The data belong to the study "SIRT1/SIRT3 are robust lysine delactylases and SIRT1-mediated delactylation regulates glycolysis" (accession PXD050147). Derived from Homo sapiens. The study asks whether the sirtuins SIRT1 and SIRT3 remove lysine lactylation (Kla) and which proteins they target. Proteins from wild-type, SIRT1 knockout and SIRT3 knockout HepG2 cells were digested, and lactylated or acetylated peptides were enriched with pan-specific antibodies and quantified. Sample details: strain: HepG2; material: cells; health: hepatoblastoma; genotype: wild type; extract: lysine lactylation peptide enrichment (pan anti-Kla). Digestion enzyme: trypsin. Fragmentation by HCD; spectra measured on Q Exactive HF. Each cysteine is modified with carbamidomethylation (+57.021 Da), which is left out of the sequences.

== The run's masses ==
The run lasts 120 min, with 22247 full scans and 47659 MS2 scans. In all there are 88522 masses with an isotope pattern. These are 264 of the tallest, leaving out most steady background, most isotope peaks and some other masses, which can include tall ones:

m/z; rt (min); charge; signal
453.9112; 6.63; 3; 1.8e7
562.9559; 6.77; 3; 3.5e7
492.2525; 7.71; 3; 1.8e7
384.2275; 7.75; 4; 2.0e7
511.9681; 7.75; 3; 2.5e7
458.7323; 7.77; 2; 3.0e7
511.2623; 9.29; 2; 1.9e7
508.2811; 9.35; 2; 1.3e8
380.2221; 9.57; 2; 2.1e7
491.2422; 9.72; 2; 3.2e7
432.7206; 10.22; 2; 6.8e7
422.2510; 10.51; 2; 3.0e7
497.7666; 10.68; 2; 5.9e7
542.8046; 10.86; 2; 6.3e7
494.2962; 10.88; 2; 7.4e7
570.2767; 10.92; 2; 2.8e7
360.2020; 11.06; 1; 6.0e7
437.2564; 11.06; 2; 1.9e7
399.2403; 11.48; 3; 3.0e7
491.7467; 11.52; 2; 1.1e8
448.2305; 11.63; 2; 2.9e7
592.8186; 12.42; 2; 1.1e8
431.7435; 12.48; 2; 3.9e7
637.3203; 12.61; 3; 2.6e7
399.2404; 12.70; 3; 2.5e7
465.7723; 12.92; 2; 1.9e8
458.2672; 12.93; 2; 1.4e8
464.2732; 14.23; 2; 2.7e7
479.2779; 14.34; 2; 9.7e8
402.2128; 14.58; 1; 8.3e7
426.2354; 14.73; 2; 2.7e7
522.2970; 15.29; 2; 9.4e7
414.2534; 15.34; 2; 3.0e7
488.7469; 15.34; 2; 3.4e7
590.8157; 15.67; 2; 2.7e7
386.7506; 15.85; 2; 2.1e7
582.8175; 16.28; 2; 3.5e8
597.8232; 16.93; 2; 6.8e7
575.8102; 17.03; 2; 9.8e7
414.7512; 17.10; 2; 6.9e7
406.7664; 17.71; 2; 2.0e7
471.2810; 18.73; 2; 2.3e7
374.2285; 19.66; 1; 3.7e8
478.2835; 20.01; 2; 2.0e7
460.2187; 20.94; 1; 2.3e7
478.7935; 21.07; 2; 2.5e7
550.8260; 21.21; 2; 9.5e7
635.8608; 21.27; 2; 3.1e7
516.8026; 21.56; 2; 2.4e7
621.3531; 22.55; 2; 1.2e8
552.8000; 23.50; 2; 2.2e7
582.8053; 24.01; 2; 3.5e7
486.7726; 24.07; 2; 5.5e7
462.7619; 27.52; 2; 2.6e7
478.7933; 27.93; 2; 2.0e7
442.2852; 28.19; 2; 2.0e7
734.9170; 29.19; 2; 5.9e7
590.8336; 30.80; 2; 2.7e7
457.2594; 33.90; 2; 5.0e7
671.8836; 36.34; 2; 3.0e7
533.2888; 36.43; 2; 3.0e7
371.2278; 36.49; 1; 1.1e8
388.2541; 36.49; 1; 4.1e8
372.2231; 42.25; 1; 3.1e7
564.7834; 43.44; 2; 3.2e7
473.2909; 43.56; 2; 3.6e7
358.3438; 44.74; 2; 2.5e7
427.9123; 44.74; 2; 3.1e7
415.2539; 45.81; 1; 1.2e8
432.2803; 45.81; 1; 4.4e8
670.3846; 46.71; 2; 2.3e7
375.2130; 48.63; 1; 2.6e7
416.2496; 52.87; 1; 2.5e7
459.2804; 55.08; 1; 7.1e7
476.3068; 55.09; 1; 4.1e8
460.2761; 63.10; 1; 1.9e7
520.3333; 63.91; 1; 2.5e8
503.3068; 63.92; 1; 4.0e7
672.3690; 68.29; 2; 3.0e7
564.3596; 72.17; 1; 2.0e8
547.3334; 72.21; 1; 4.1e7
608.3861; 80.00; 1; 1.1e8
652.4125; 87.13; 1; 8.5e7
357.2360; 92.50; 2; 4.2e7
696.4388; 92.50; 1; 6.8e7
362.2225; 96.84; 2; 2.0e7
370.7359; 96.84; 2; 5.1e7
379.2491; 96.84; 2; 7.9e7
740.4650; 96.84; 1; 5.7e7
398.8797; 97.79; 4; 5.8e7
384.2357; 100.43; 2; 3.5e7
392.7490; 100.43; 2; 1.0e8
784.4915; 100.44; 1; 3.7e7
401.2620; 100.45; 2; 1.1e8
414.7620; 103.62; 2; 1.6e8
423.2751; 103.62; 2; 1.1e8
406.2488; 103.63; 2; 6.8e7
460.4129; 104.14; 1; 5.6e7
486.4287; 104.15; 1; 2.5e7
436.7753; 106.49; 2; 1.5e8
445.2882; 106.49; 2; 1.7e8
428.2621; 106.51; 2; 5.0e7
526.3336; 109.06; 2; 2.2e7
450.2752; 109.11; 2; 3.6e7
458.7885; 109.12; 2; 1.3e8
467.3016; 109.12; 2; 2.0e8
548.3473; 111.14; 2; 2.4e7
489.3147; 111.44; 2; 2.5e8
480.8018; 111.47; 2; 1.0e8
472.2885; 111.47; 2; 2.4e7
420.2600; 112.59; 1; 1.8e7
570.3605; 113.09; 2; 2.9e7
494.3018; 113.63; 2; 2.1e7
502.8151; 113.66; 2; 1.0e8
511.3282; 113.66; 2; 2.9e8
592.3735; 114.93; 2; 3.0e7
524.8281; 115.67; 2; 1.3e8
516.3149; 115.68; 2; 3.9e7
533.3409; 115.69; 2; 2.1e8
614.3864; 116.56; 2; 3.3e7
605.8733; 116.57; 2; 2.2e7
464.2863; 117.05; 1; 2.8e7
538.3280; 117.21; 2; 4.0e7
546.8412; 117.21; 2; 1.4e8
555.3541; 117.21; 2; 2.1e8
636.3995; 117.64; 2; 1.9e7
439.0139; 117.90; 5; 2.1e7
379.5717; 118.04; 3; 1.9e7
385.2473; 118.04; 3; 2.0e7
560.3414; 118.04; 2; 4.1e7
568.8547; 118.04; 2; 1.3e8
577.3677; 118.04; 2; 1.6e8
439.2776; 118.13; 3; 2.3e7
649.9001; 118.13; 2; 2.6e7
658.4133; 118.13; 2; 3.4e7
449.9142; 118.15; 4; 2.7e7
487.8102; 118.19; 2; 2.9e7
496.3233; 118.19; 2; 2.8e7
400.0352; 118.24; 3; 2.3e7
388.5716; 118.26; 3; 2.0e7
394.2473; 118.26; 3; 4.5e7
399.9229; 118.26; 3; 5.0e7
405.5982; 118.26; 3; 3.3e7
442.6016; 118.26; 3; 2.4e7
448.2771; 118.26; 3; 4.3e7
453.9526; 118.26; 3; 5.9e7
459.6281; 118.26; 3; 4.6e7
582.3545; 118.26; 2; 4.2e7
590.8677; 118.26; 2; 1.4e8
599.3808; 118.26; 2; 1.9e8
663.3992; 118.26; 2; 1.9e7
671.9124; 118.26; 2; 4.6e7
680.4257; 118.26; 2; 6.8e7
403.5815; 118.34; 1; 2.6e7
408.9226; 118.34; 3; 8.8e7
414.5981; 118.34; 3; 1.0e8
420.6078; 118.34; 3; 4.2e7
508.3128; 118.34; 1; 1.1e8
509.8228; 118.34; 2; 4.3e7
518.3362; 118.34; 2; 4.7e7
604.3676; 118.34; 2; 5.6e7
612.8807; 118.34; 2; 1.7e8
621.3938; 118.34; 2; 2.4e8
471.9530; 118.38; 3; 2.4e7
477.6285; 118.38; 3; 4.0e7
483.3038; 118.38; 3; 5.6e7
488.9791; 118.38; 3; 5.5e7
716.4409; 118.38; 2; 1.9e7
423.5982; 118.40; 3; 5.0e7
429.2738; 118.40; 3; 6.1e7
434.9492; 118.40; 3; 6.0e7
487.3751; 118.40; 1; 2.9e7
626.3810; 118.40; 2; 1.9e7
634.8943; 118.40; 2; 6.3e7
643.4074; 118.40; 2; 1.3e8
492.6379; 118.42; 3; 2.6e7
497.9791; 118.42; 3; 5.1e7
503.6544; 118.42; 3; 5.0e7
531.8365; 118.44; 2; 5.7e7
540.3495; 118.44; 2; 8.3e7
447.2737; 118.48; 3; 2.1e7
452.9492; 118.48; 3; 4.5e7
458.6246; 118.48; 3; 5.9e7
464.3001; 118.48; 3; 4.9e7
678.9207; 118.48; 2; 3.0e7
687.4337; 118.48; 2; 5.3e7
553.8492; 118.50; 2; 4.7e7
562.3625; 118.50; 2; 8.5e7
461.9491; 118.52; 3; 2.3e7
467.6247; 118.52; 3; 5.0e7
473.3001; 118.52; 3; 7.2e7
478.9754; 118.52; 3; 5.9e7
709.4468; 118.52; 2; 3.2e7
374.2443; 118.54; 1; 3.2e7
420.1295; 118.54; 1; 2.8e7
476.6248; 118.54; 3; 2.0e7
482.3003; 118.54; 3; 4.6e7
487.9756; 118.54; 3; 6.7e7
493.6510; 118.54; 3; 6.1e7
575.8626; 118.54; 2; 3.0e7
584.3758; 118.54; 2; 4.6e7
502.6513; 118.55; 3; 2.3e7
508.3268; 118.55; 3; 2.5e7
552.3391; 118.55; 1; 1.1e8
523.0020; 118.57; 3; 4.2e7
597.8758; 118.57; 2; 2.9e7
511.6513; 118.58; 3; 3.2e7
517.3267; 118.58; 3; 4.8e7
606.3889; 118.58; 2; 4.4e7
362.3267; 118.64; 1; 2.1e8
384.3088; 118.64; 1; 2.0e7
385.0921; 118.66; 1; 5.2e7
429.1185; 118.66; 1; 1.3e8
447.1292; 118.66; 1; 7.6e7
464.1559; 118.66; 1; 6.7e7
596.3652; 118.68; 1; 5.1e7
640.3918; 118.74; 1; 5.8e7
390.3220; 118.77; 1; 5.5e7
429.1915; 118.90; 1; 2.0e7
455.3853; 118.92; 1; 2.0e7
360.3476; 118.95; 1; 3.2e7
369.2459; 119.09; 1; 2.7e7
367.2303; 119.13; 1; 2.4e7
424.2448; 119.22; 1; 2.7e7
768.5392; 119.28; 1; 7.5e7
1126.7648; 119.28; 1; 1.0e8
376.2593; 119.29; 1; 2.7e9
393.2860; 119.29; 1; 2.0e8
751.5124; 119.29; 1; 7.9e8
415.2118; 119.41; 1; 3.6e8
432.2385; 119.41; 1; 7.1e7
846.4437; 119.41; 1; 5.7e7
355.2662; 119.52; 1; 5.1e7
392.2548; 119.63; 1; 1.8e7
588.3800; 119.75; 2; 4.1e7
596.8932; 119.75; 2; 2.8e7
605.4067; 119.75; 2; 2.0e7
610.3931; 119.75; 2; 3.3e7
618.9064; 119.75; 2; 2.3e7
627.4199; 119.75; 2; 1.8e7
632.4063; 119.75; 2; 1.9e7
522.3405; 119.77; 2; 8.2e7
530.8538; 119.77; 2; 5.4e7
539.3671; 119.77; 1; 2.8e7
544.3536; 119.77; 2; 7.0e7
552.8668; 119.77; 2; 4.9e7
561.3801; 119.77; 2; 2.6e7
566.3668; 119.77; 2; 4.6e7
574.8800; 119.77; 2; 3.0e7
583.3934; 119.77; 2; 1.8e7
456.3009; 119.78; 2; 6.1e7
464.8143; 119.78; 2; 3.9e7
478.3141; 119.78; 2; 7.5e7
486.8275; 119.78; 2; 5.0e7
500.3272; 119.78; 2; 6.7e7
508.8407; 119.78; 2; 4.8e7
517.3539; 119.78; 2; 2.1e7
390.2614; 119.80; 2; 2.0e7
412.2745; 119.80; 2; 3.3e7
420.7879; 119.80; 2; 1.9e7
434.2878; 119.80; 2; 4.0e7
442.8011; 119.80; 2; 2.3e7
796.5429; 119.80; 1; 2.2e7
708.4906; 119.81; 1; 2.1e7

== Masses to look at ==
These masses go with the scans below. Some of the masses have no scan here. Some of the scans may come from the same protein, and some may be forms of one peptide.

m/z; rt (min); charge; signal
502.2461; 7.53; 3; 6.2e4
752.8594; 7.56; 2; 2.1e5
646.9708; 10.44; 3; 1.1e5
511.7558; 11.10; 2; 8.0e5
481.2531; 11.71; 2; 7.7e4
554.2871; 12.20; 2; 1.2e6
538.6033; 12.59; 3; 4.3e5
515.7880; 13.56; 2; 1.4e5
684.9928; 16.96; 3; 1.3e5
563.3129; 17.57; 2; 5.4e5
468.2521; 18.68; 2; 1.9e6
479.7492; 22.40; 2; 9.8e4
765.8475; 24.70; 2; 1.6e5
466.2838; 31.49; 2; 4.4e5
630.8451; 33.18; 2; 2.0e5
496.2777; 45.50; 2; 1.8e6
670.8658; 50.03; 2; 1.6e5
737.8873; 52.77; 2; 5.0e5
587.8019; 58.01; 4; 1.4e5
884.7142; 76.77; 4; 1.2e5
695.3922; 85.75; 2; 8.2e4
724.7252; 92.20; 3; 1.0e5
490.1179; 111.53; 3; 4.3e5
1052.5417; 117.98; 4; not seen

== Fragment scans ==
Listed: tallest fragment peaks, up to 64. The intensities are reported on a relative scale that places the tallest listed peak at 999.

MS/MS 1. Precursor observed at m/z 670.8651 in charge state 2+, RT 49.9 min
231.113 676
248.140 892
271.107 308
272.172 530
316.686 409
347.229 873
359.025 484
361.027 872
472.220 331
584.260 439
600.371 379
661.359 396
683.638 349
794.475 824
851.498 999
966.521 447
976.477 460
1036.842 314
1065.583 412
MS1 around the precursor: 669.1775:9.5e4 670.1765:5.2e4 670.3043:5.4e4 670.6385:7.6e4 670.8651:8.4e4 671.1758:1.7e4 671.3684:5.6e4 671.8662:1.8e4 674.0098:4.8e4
Fragment assignments: 347.229 y2 +K[Lactyl]K; 600.371 y5 +GPV; 794.475 y7 +PP; 851.498 y8 +G; 966.521 y9 +D; 1065.583 y10 +V; 472.220 b4-H2O; 976.477 b10-H2O; 248.140 a2
Assignment: QFVDGPPGPVK[Lactyl]K
Probability: 0.75
Competing matches: QFVDGPPGPVKK[Lactyl] [0.15]
Source protein: Rac GTPase-activating protein 1 (RACGAP1, Q9H0H5)

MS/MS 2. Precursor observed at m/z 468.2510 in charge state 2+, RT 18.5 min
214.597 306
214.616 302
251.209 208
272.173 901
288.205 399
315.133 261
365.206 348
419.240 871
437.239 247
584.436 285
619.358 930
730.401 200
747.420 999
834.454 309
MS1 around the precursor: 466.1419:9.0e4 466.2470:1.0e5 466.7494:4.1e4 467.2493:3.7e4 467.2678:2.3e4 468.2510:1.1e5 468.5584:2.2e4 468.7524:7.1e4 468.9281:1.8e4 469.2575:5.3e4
Fragment assignments: 272.173 y2 +PR; 419.240 y3 +F; 619.358 y4 +K[Lactyl]; 747.420 y5 +Q; 834.454 y6 +S; 730.401 y5-NH3
Assignment: TSQK[Lactyl]FPR
Probability: 0.90
Source protein: Mitotic deacetylase-associated SANT domain protein (MIDEAS, Q6PJG2)

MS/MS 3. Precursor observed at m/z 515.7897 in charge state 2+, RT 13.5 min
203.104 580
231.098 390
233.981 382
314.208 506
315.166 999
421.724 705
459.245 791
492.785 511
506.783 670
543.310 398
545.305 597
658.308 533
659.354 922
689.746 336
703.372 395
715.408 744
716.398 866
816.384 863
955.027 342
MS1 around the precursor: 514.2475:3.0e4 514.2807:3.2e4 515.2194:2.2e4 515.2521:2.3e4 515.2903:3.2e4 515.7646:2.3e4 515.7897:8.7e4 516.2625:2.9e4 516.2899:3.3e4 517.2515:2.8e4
Fragment assignments: no assignments
Assignment: unassigned

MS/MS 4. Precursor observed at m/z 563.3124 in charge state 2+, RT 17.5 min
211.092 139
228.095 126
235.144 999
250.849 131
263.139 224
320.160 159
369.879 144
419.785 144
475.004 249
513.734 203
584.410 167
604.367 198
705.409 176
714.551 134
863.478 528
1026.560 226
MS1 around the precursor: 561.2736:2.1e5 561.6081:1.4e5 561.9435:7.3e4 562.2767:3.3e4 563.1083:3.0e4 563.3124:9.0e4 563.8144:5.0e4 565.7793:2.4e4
Fragment assignments: 604.367 y5; 705.409 y6 +T; 863.478 y8 +GT; 1026.560 y9 +Y; 263.139 b2 +VY; 320.160 b3 +G; 235.144 a2
Assignment: VYGTTGTK[Lactyl]VK
Probability: 0.85
Source protein: Pre-mRNA 3'-end-processing factor FIP1 (FIP1L1, Q6UN15)

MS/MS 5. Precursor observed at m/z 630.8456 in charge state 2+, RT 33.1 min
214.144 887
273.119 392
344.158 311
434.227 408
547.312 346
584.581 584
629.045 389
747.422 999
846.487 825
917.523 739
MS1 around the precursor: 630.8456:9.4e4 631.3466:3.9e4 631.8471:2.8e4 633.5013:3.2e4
Fragment assignments: 434.227 y4; 547.312 y5 +L; 747.422 y6 +K[Lactyl]; 846.487 y7 +V; 917.523 y8 +A; 273.119 b3 +ASN; 344.158 b4 +A
Assignment: ASNAAVK[Lactyl]LAESK
Probability: 0.90
Source protein: Protein SCAF11 (SCAF11, Q99590)

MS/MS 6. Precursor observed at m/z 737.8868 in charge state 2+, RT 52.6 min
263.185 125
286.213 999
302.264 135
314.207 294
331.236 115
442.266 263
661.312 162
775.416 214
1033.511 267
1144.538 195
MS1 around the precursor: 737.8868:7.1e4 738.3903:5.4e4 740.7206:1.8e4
Fragment assignments: 331.236 y3 +LAK; 775.416 y7; 1033.511 y9 +EE; 314.207 b2 +K[Lactyl]L; 442.266 b3 +Q; 1144.538 b9; 286.213 a2
Assignment: K[Lactyl]LQEESDLELAK
Probability: 0.40
Source protein: Eukaryotic translation initiation factor 3 subunit J (EIF3J, O75822), if the peptide is right

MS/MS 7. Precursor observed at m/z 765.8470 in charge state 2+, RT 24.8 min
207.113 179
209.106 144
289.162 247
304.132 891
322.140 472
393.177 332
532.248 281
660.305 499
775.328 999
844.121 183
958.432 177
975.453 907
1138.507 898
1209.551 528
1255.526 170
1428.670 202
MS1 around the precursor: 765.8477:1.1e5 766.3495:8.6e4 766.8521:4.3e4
Fragment assignments: 289.162 y2 +NR; 532.248 y4 +NE; 660.305 y5 +Q; 775.328 y6 +D; 975.453 y7 +K[Lactyl]; 1138.507 y8 +Y; 1209.551 y9 +A; 322.140 b3 +SSF; 393.177 b4 +A; 958.432 y7-NH3; 304.132 b3-H2O
Assignment: SSFAYK[Lactyl]DQNENR
Probability: 0.90
Source protein: Protein SCAF11 (SCAF11, Q99590)

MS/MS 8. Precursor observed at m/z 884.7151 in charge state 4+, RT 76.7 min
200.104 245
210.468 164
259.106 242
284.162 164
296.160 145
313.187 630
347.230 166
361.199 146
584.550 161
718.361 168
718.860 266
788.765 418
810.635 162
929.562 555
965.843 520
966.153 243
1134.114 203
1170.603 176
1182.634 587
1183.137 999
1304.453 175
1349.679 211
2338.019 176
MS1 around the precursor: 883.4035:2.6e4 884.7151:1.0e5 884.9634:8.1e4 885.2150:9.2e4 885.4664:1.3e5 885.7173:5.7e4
Fragment assignments: 347.230 y2 +K[Lactyl]K; 929.562 y8; 1134.114 y20^2+; 1182.634 y21^2+ +P; 788.765 y21^3+; 1349.679 y24^2+ +SSC; 200.104 b2 +QA; 313.187 b3 +I; 296.160 b3-NH3; 284.162 internal SPV; 1183.137 y21^2+ M+1
Assignment: QAILESPVSSCPPELANHPDAQHKPGTILTK[Lactyl]K
Probability: 0.35
Source protein: Probable ATP-dependent RNA helicase DDX23 (DDX23, Q9BUQ8), if the peptide is right

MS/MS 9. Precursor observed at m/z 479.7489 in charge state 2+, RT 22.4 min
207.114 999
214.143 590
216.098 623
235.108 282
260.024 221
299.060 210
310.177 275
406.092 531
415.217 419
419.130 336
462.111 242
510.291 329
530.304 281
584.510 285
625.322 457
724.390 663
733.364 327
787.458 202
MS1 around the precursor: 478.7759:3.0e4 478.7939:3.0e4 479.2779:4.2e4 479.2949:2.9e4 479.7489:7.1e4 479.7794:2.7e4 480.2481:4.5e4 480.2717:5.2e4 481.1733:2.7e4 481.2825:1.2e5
Fragment assignments: 310.177 y2 +YK; 510.291 y3 +K[Lactyl]; 625.322 y4 +D; 724.390 y5 +V; 235.108 b2 +AY; 207.114 a2; 415.217 internal VDK[Lactyl]
Assignment: AYVDK[Lactyl]YK
Probability: 0.90
Source protein: Protein SCAF11 (SCAF11, Q99590)

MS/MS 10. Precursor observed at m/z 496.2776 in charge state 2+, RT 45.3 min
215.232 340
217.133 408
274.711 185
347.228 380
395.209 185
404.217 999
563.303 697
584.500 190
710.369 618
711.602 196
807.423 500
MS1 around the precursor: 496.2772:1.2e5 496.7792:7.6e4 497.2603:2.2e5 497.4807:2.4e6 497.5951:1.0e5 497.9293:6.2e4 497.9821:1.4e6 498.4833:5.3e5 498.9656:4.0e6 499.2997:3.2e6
Fragment assignments: 347.228 y2 +K[Lactyl]K; 563.303 y4 +SE; 710.369 y5 +F; 807.423 y6 +P; 404.217 y6^2+; 395.209 y6-H2O^2+
Assignment: ALPFSEK[Lactyl]K
Probability: 0.75
Competing matches: ALPFSEKK[Lactyl] [0.15]
Source protein: Mitotic deacetylase-associated SANT domain protein (MIDEAS, Q6PJG2)

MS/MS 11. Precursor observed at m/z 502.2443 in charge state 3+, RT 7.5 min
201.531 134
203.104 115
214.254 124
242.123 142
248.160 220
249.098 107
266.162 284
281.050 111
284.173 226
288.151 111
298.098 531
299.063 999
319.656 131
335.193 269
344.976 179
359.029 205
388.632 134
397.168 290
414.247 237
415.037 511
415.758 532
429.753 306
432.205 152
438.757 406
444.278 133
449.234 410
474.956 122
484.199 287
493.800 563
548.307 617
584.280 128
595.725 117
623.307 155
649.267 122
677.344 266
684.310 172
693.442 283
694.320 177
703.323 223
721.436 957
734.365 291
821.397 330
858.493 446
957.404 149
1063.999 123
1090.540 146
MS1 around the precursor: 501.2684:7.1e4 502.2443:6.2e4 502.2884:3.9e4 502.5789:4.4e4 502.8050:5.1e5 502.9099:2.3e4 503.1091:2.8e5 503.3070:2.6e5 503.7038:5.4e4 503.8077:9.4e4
Fragment assignments: 248.160 y2 +TK; 335.193 y3 +S; 449.234 y4 +N; 548.307 y5 +V; 677.344 y6 +E; 734.365 y7 +G; 821.397 y8 +S; 623.307 y11^2+ +HSK[Lactyl]; 703.323 y12^2+ +C; 397.168 b3 +VCH; 484.199 b4 +S; 684.310 b5 +K[Lactyl]; 957.404 b8 +SGE; 432.205 y4-NH3; 1090.540 y10-H2O; 694.320 y12-H2O^2+
Assignment: VCHSK[Lactyl]SGEVNSTK
Probability: 0.90
Source protein: Protein SCAF11 (SCAF11, Q99590)

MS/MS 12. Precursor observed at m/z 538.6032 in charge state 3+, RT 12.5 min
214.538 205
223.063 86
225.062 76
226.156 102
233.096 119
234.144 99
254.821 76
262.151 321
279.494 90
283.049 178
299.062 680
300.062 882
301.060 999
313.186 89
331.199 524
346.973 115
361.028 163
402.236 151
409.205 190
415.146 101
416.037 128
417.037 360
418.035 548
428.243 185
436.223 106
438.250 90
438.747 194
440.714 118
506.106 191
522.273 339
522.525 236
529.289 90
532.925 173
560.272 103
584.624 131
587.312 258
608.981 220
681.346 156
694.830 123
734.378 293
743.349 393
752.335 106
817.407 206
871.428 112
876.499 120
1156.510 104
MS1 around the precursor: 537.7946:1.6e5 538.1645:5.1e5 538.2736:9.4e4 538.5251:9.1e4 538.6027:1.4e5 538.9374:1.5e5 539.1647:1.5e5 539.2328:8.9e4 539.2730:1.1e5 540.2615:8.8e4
Fragment assignments: 234.144 y2 +SK; 331.199 y3 +P; 402.236 y4 +A; 587.312 y6 +GQ; 734.378 y7 +F; 871.428 y8 +H; 436.223 y8^2+; 694.830 y12^2+; 226.156 b2 +KP; 313.186 b3 +S; 743.349 b6 +DDK[Lactyl]; 440.714 b7^2+ +H; 532.925 parent-NH3^3+; 415.146 internal PSDD
Assignment: KPSDDK[Lactyl]HFGQAPSK
Probability: 0.70
Competing matches: K[Lactyl]PSDDKHFGQAPSK [0.10]
Source protein: Regulation of nuclear pre-mRNA domain-containing protein 2 (RPRD2, Q5VT52)

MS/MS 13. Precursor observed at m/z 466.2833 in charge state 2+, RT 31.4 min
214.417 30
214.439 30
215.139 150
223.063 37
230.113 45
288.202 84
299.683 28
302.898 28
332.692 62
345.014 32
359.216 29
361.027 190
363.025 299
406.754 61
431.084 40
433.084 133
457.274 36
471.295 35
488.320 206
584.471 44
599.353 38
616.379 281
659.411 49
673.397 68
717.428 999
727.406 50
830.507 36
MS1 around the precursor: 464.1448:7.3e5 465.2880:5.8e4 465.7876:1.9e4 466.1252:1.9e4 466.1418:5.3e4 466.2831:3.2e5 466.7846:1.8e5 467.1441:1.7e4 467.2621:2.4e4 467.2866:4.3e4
Fragment assignments: 288.202 y2 +LR; 488.320 y3 +K[Lactyl]; 616.379 y4 +Q; 717.428 y5 +T; 359.216 y5^2+; 830.507 y6 +L; 215.139 b2 +TL; 471.295 y3-NH3; 599.353 y4-NH3; 406.754 y6-H2O^2+; 457.274 parent-H2O^2+; 230.113 internal TQ
Assignment: TLTQK[Lactyl]LR
Probability: 0.90
Source protein: MKI67 FHA domain-interacting nucleolar phosphoprotein (NIFK, Q9BYG3)

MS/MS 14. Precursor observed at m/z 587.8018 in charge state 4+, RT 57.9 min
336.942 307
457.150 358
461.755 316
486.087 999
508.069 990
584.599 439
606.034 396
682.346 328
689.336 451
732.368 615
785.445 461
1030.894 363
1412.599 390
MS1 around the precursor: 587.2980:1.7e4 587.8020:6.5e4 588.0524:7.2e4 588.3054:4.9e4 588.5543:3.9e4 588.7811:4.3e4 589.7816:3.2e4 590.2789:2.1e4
Fragment assignments: 785.445 y6; 461.755 y7^2+ +H; 732.368 y11^2+; 689.336 b8
Assignment: GSPHPGVGVPTYYNHPEALK[Lactyl]R
Probability: 0.35
Source protein: Mitotic deacetylase-associated SANT domain protein (MIDEAS, Q6PJG2), if the peptide is right

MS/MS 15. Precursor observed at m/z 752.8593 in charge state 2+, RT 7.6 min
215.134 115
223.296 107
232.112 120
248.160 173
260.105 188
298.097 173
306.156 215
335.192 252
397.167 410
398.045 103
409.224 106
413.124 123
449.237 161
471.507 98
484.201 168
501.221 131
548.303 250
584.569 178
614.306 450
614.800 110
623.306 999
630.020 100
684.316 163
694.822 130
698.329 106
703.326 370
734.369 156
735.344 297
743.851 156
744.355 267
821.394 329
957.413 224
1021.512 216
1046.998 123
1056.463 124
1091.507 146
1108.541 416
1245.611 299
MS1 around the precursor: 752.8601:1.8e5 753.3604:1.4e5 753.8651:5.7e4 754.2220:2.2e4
Same neutral mass as scan 11, at another charge and at about the same time. The peaks in common include scan 11's y2, y3, y4, y5, y7, y8, y11^2+ and y12^2+.
Fragment assignments: 248.160 y2 +TK; 335.192 y3 +S; 449.237 y4 +N; 548.303 y5 +V; 734.369 y7 +GE; 821.394 y8 +S; 1021.512 y9 +K[Lactyl]; 1108.541 y10 +S; 1245.611 y11 +H; 623.306 y11^2+; 703.326 y12^2+ +C; 260.105 b2 +VC; 397.167 b3 +H; 484.201 b4 +S; 684.316 b5 +K[Lactyl]; 957.413 b8 +SGE; 1056.463 b9 +V; 1091.507 y10-NH3; 614.306 y11-H2O^2+; 614.800 y11-NH3^2+; 694.822 y12-NH3^2+; 232.112 a2; 743.851 parent-H2O^2+; 744.355 parent-NH3^2+; 298.097 internal CH
Assignment: VCHSK[Lactyl]SGEVNSTK
Probability: 0.90
Source protein: Protein SCAF11 (SCAF11, Q99590)

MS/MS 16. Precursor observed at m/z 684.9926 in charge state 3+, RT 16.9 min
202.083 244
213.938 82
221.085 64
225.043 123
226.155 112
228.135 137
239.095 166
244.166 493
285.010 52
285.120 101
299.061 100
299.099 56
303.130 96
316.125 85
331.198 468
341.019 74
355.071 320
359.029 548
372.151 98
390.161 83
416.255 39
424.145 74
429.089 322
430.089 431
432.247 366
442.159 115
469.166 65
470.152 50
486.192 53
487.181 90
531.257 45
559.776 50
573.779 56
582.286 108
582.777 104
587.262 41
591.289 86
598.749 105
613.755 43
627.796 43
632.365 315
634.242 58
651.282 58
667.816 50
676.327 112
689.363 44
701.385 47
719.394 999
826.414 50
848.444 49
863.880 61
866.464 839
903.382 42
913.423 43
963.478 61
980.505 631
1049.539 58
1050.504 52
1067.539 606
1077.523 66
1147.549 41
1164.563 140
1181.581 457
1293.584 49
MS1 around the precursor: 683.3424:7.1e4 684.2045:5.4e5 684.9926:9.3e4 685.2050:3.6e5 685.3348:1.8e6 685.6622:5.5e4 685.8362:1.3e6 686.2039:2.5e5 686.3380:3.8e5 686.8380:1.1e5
Fragment assignments: 689.363 y5; 826.414 y6 +H; 627.796 y10^2+; 863.880 y14^2+; 913.423 y15^2+ +V; 228.135 b2 +VQ
Assignment: VQVVDEEGDQQHQEGK[Lactyl]R
Probability: 0.40
Source protein: Transcription factor Sp3 (SP3, Q02447), if the peptide is right

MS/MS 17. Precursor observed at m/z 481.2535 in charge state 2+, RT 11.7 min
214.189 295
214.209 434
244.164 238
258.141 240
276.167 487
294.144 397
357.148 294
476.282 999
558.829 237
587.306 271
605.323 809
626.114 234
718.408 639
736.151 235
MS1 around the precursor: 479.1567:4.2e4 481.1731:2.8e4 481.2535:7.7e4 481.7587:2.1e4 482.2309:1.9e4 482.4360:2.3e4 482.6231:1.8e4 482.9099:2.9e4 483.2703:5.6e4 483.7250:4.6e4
Fragment assignments: 276.167 y2 +TR; 476.282 y3 +K[Lactyl]; 605.323 y4 +E; 718.408 y5 +I; 587.306 y4-H2O
Assignment: ENIEK[Lactyl]TR
Probability: 0.65
Competing matches: ENLEK[Lactyl]TR [0.25]
Source protein: E3 ubiquitin-protein ligase RAD18 (RAD18, Q9NS91) (or a close relative)

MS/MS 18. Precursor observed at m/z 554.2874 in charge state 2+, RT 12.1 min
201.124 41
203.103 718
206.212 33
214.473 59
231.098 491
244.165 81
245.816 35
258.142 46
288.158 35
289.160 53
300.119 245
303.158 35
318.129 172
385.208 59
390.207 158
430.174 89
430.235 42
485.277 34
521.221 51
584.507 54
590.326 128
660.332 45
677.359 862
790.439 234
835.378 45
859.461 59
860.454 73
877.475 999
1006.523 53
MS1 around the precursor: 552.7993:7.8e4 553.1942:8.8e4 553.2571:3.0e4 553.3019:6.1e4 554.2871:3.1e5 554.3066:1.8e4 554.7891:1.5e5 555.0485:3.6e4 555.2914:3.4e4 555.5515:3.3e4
Fragment assignments: 289.160 y2 +NR; 390.207 y3 +T; 590.326 y4 +K[Lactyl]; 677.359 y5 +S; 790.439 y6 +I; 877.475 y7 +S; 1006.523 y8 +E; 231.098 b2 +TE; 318.129 b3 +S; 660.332 y5-NH3; 859.461 y7-H2O; 860.454 y7-NH3; 430.235 y7-H2O^2+; 300.119 b3-H2O; 203.103 a2; 201.124 internal SI; 288.158 internal SK[Lactyl]
Assignment: TESISK[Lactyl]TNR
Probability: 0.90
Source protein: MKI67 FHA domain-interacting nucleolar phosphoprotein (NIFK, Q9BYG3)

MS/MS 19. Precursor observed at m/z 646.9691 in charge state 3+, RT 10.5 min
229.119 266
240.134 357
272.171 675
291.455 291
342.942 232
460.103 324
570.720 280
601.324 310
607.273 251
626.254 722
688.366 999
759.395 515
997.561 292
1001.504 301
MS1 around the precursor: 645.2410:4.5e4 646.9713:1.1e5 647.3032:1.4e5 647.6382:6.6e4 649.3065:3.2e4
Fragment assignments: 272.171 y2 +PR; 601.324 y4 +EK[Lactyl]; 688.366 y5 +S; 759.395 y6 +A; 1001.504 y9 +GGQ; 626.254 b6
Assignment: SHESNAPGSAGGQASEK[Lactyl]PR
Probability: 0.40
Source protein: Mitotic deacetylase-associated SANT domain protein (MIDEAS, Q6PJG2), if the peptide is right

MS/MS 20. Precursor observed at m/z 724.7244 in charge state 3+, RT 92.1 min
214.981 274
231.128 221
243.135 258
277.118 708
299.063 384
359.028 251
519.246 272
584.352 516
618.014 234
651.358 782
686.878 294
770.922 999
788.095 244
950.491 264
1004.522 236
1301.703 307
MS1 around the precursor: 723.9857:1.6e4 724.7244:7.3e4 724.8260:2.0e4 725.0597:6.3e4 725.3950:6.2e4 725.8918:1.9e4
Fragment assignments: 1301.703 y11; 651.358 y11^2+; 686.878 y12^2+ +A; 770.922 y14^2+ +PA; 277.118 b2 +FE; 519.246 b4 +IE; 950.491 b9-H2O; 243.135 internal EI
Assignment: FEIELPAAPK[Lactyl]STKPSLSER
Probability: 0.30
Competing matches: FEIELPAAPKSTK[Lactyl]PSLSER [0.05]
Source protein: Regulator of MON1-CCZ1 complex (RMC1, Q96DM3), if the peptide is right

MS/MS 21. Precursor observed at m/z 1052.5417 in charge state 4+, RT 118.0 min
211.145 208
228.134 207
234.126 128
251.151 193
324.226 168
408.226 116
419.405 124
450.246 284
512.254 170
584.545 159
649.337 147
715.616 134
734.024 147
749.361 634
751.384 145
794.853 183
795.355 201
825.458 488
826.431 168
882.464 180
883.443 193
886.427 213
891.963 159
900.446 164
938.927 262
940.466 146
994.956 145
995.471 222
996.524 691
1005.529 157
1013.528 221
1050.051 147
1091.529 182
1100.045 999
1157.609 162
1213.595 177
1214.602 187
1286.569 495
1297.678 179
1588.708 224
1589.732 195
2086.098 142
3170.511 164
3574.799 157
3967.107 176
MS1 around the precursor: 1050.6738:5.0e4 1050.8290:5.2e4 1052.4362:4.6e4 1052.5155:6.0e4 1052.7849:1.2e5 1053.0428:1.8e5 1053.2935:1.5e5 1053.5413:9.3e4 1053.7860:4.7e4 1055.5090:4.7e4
Fragment assignments: 450.246 y3 +FQR; 749.361 y6 +PSD; 886.427 y7 +H; 1286.569 y11; 1588.708 y15; 794.853 y15^2+; 994.956 y19^2+; 1100.045 y21^2+ +PI; 1213.595 y23^2+ +NI; 251.151 b2 +IH; 512.254 b4 +NF; 825.458 b6 +LK[Lactyl]; 996.524 b8 +GN; 1297.678 b11 +PGF; 649.337 b11^2+; 1091.529 y21-NH3^2+; 826.431 b15-NH3^2+; 882.464 b16-H2O^2+; 211.145 internal IP; 228.134 internal LN; 324.226 internal IPI; 795.355 y15^2+ M+1
Assignment: IHNFLK[Lactyl]GNPGFSGLNLNIPILSSLGSSAPSESHPSDFQR
Probability: 0.40
Source protein: Regulation of nuclear pre-mRNA domain-containing protein 2 (RPRD2, Q5VT52), if the peptide is right

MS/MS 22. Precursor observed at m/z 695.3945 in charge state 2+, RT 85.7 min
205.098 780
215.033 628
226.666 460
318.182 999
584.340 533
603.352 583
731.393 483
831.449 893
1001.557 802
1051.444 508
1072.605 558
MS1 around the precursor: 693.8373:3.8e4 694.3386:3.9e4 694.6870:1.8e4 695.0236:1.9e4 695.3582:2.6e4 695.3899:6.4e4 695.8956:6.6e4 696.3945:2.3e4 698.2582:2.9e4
Fragment assignments: 603.352 y4; 831.449 y6 +DL; 1001.557 y8 +GI; 1072.605 y9 +A; 205.098 b2 +GF; 318.182 b3 +I; 584.340 y10-H2O^2+
Assignment: GFIAGIDLK[Lactyl]QQK
Probability: 0.40
Source protein: Probable ATP-dependent RNA helicase DDX23 (DDX23, Q9BUQ8), if the peptide is right

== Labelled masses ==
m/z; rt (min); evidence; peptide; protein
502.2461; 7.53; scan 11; VCHSK[Lactyl]SGEVNSTK; SCAF11
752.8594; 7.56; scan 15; VCHSK[Lactyl]SGEVNSTK; SCAF11
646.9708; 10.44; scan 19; SHESNAPGSAGGQASEK[Lactyl]PR (only a guess); MIDEAS, if the peptide is right
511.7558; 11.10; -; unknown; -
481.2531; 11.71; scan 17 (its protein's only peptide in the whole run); ENIEK[Lactyl]TR (I or L uncertain); RAD18 (or a close relative) (rests on one peptide)
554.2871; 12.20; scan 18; TESISK[Lactyl]TNR; NIFK
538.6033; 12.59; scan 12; KPSDDK[Lactyl]HFGQAPSK (site uncertain); RPRD2
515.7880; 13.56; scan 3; unknown; -
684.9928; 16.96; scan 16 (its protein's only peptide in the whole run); VQVVDEEGDQQHQEGK[Lactyl]R (only a guess); SP3, if the peptide is right (rests on one peptide)
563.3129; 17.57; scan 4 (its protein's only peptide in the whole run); VYGTTGTK[Lactyl]VK; FIP1L1 (rests on one peptide)
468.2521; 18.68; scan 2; TSQK[Lactyl]FPR; MIDEAS
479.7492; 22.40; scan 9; AYVDK[Lactyl]YK; SCAF11
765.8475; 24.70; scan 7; SSFAYK[Lactyl]DQNENR; SCAF11
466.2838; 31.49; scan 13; TLTQK[Lactyl]LR; NIFK
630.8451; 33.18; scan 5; ASNAAVK[Lactyl]LAESK; SCAF11
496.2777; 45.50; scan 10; ALPFSEK[Lactyl]K (site uncertain); MIDEAS
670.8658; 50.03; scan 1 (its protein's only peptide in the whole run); QFVDGPPGPVK[Lactyl]K (site uncertain); RACGAP1 (rests on one peptide)
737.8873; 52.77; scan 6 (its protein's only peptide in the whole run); K[Lactyl]LQEESDLELAK (only a guess); EIF3J, if the peptide is right (rests on one peptide)
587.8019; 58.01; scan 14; GSPHPGVGVPTYYNHPEALK[Lactyl]R (only a guess); MIDEAS, if the peptide is right
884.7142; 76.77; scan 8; QAILESPVSSCPPELANHPDAQHKPGTILTK[Lactyl]K (only a guess); DDX23, if the peptide is right
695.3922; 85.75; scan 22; GFIAGIDLK[Lactyl]QQK (only a guess); DDX23, if the peptide is right
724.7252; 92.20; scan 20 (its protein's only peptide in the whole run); FEIELPAAPK[Lactyl]STKPSLSER (only a guess); RMC1, if the peptide is right (rests on one peptide)
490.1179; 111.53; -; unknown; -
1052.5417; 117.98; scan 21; IHNFLK[Lactyl]GNPGFSGLNLNIPILSSLGSSAPSESHPSDFQR (only a guess); RPRD2, if the peptide is right

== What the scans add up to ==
- Scans 2 and 10: 2 peptides of Mitotic deacetylase-associated SANT domain protein (MIDEAS, Q6PJG2). These scans cover residues 909-915 and 1015-1022 of its 1045 residues. Scans 14 and 19 may belong here too.
- Scans 5, 7, 9, 11 and 15: 4 peptides of Protein SCAF11 (SCAF11, Q99590). These scans cover residues 1085-1096, 1348-1359, 1416-1428 and 1435-1441 of its 1463 residues.
- Scans 13 and 18: 2 peptides of MKI67 FHA domain-interacting nucleolar phosphoprotein (NIFK, Q9BYG3). These scans cover residues 154-160 and 193-201 of its 293 residues.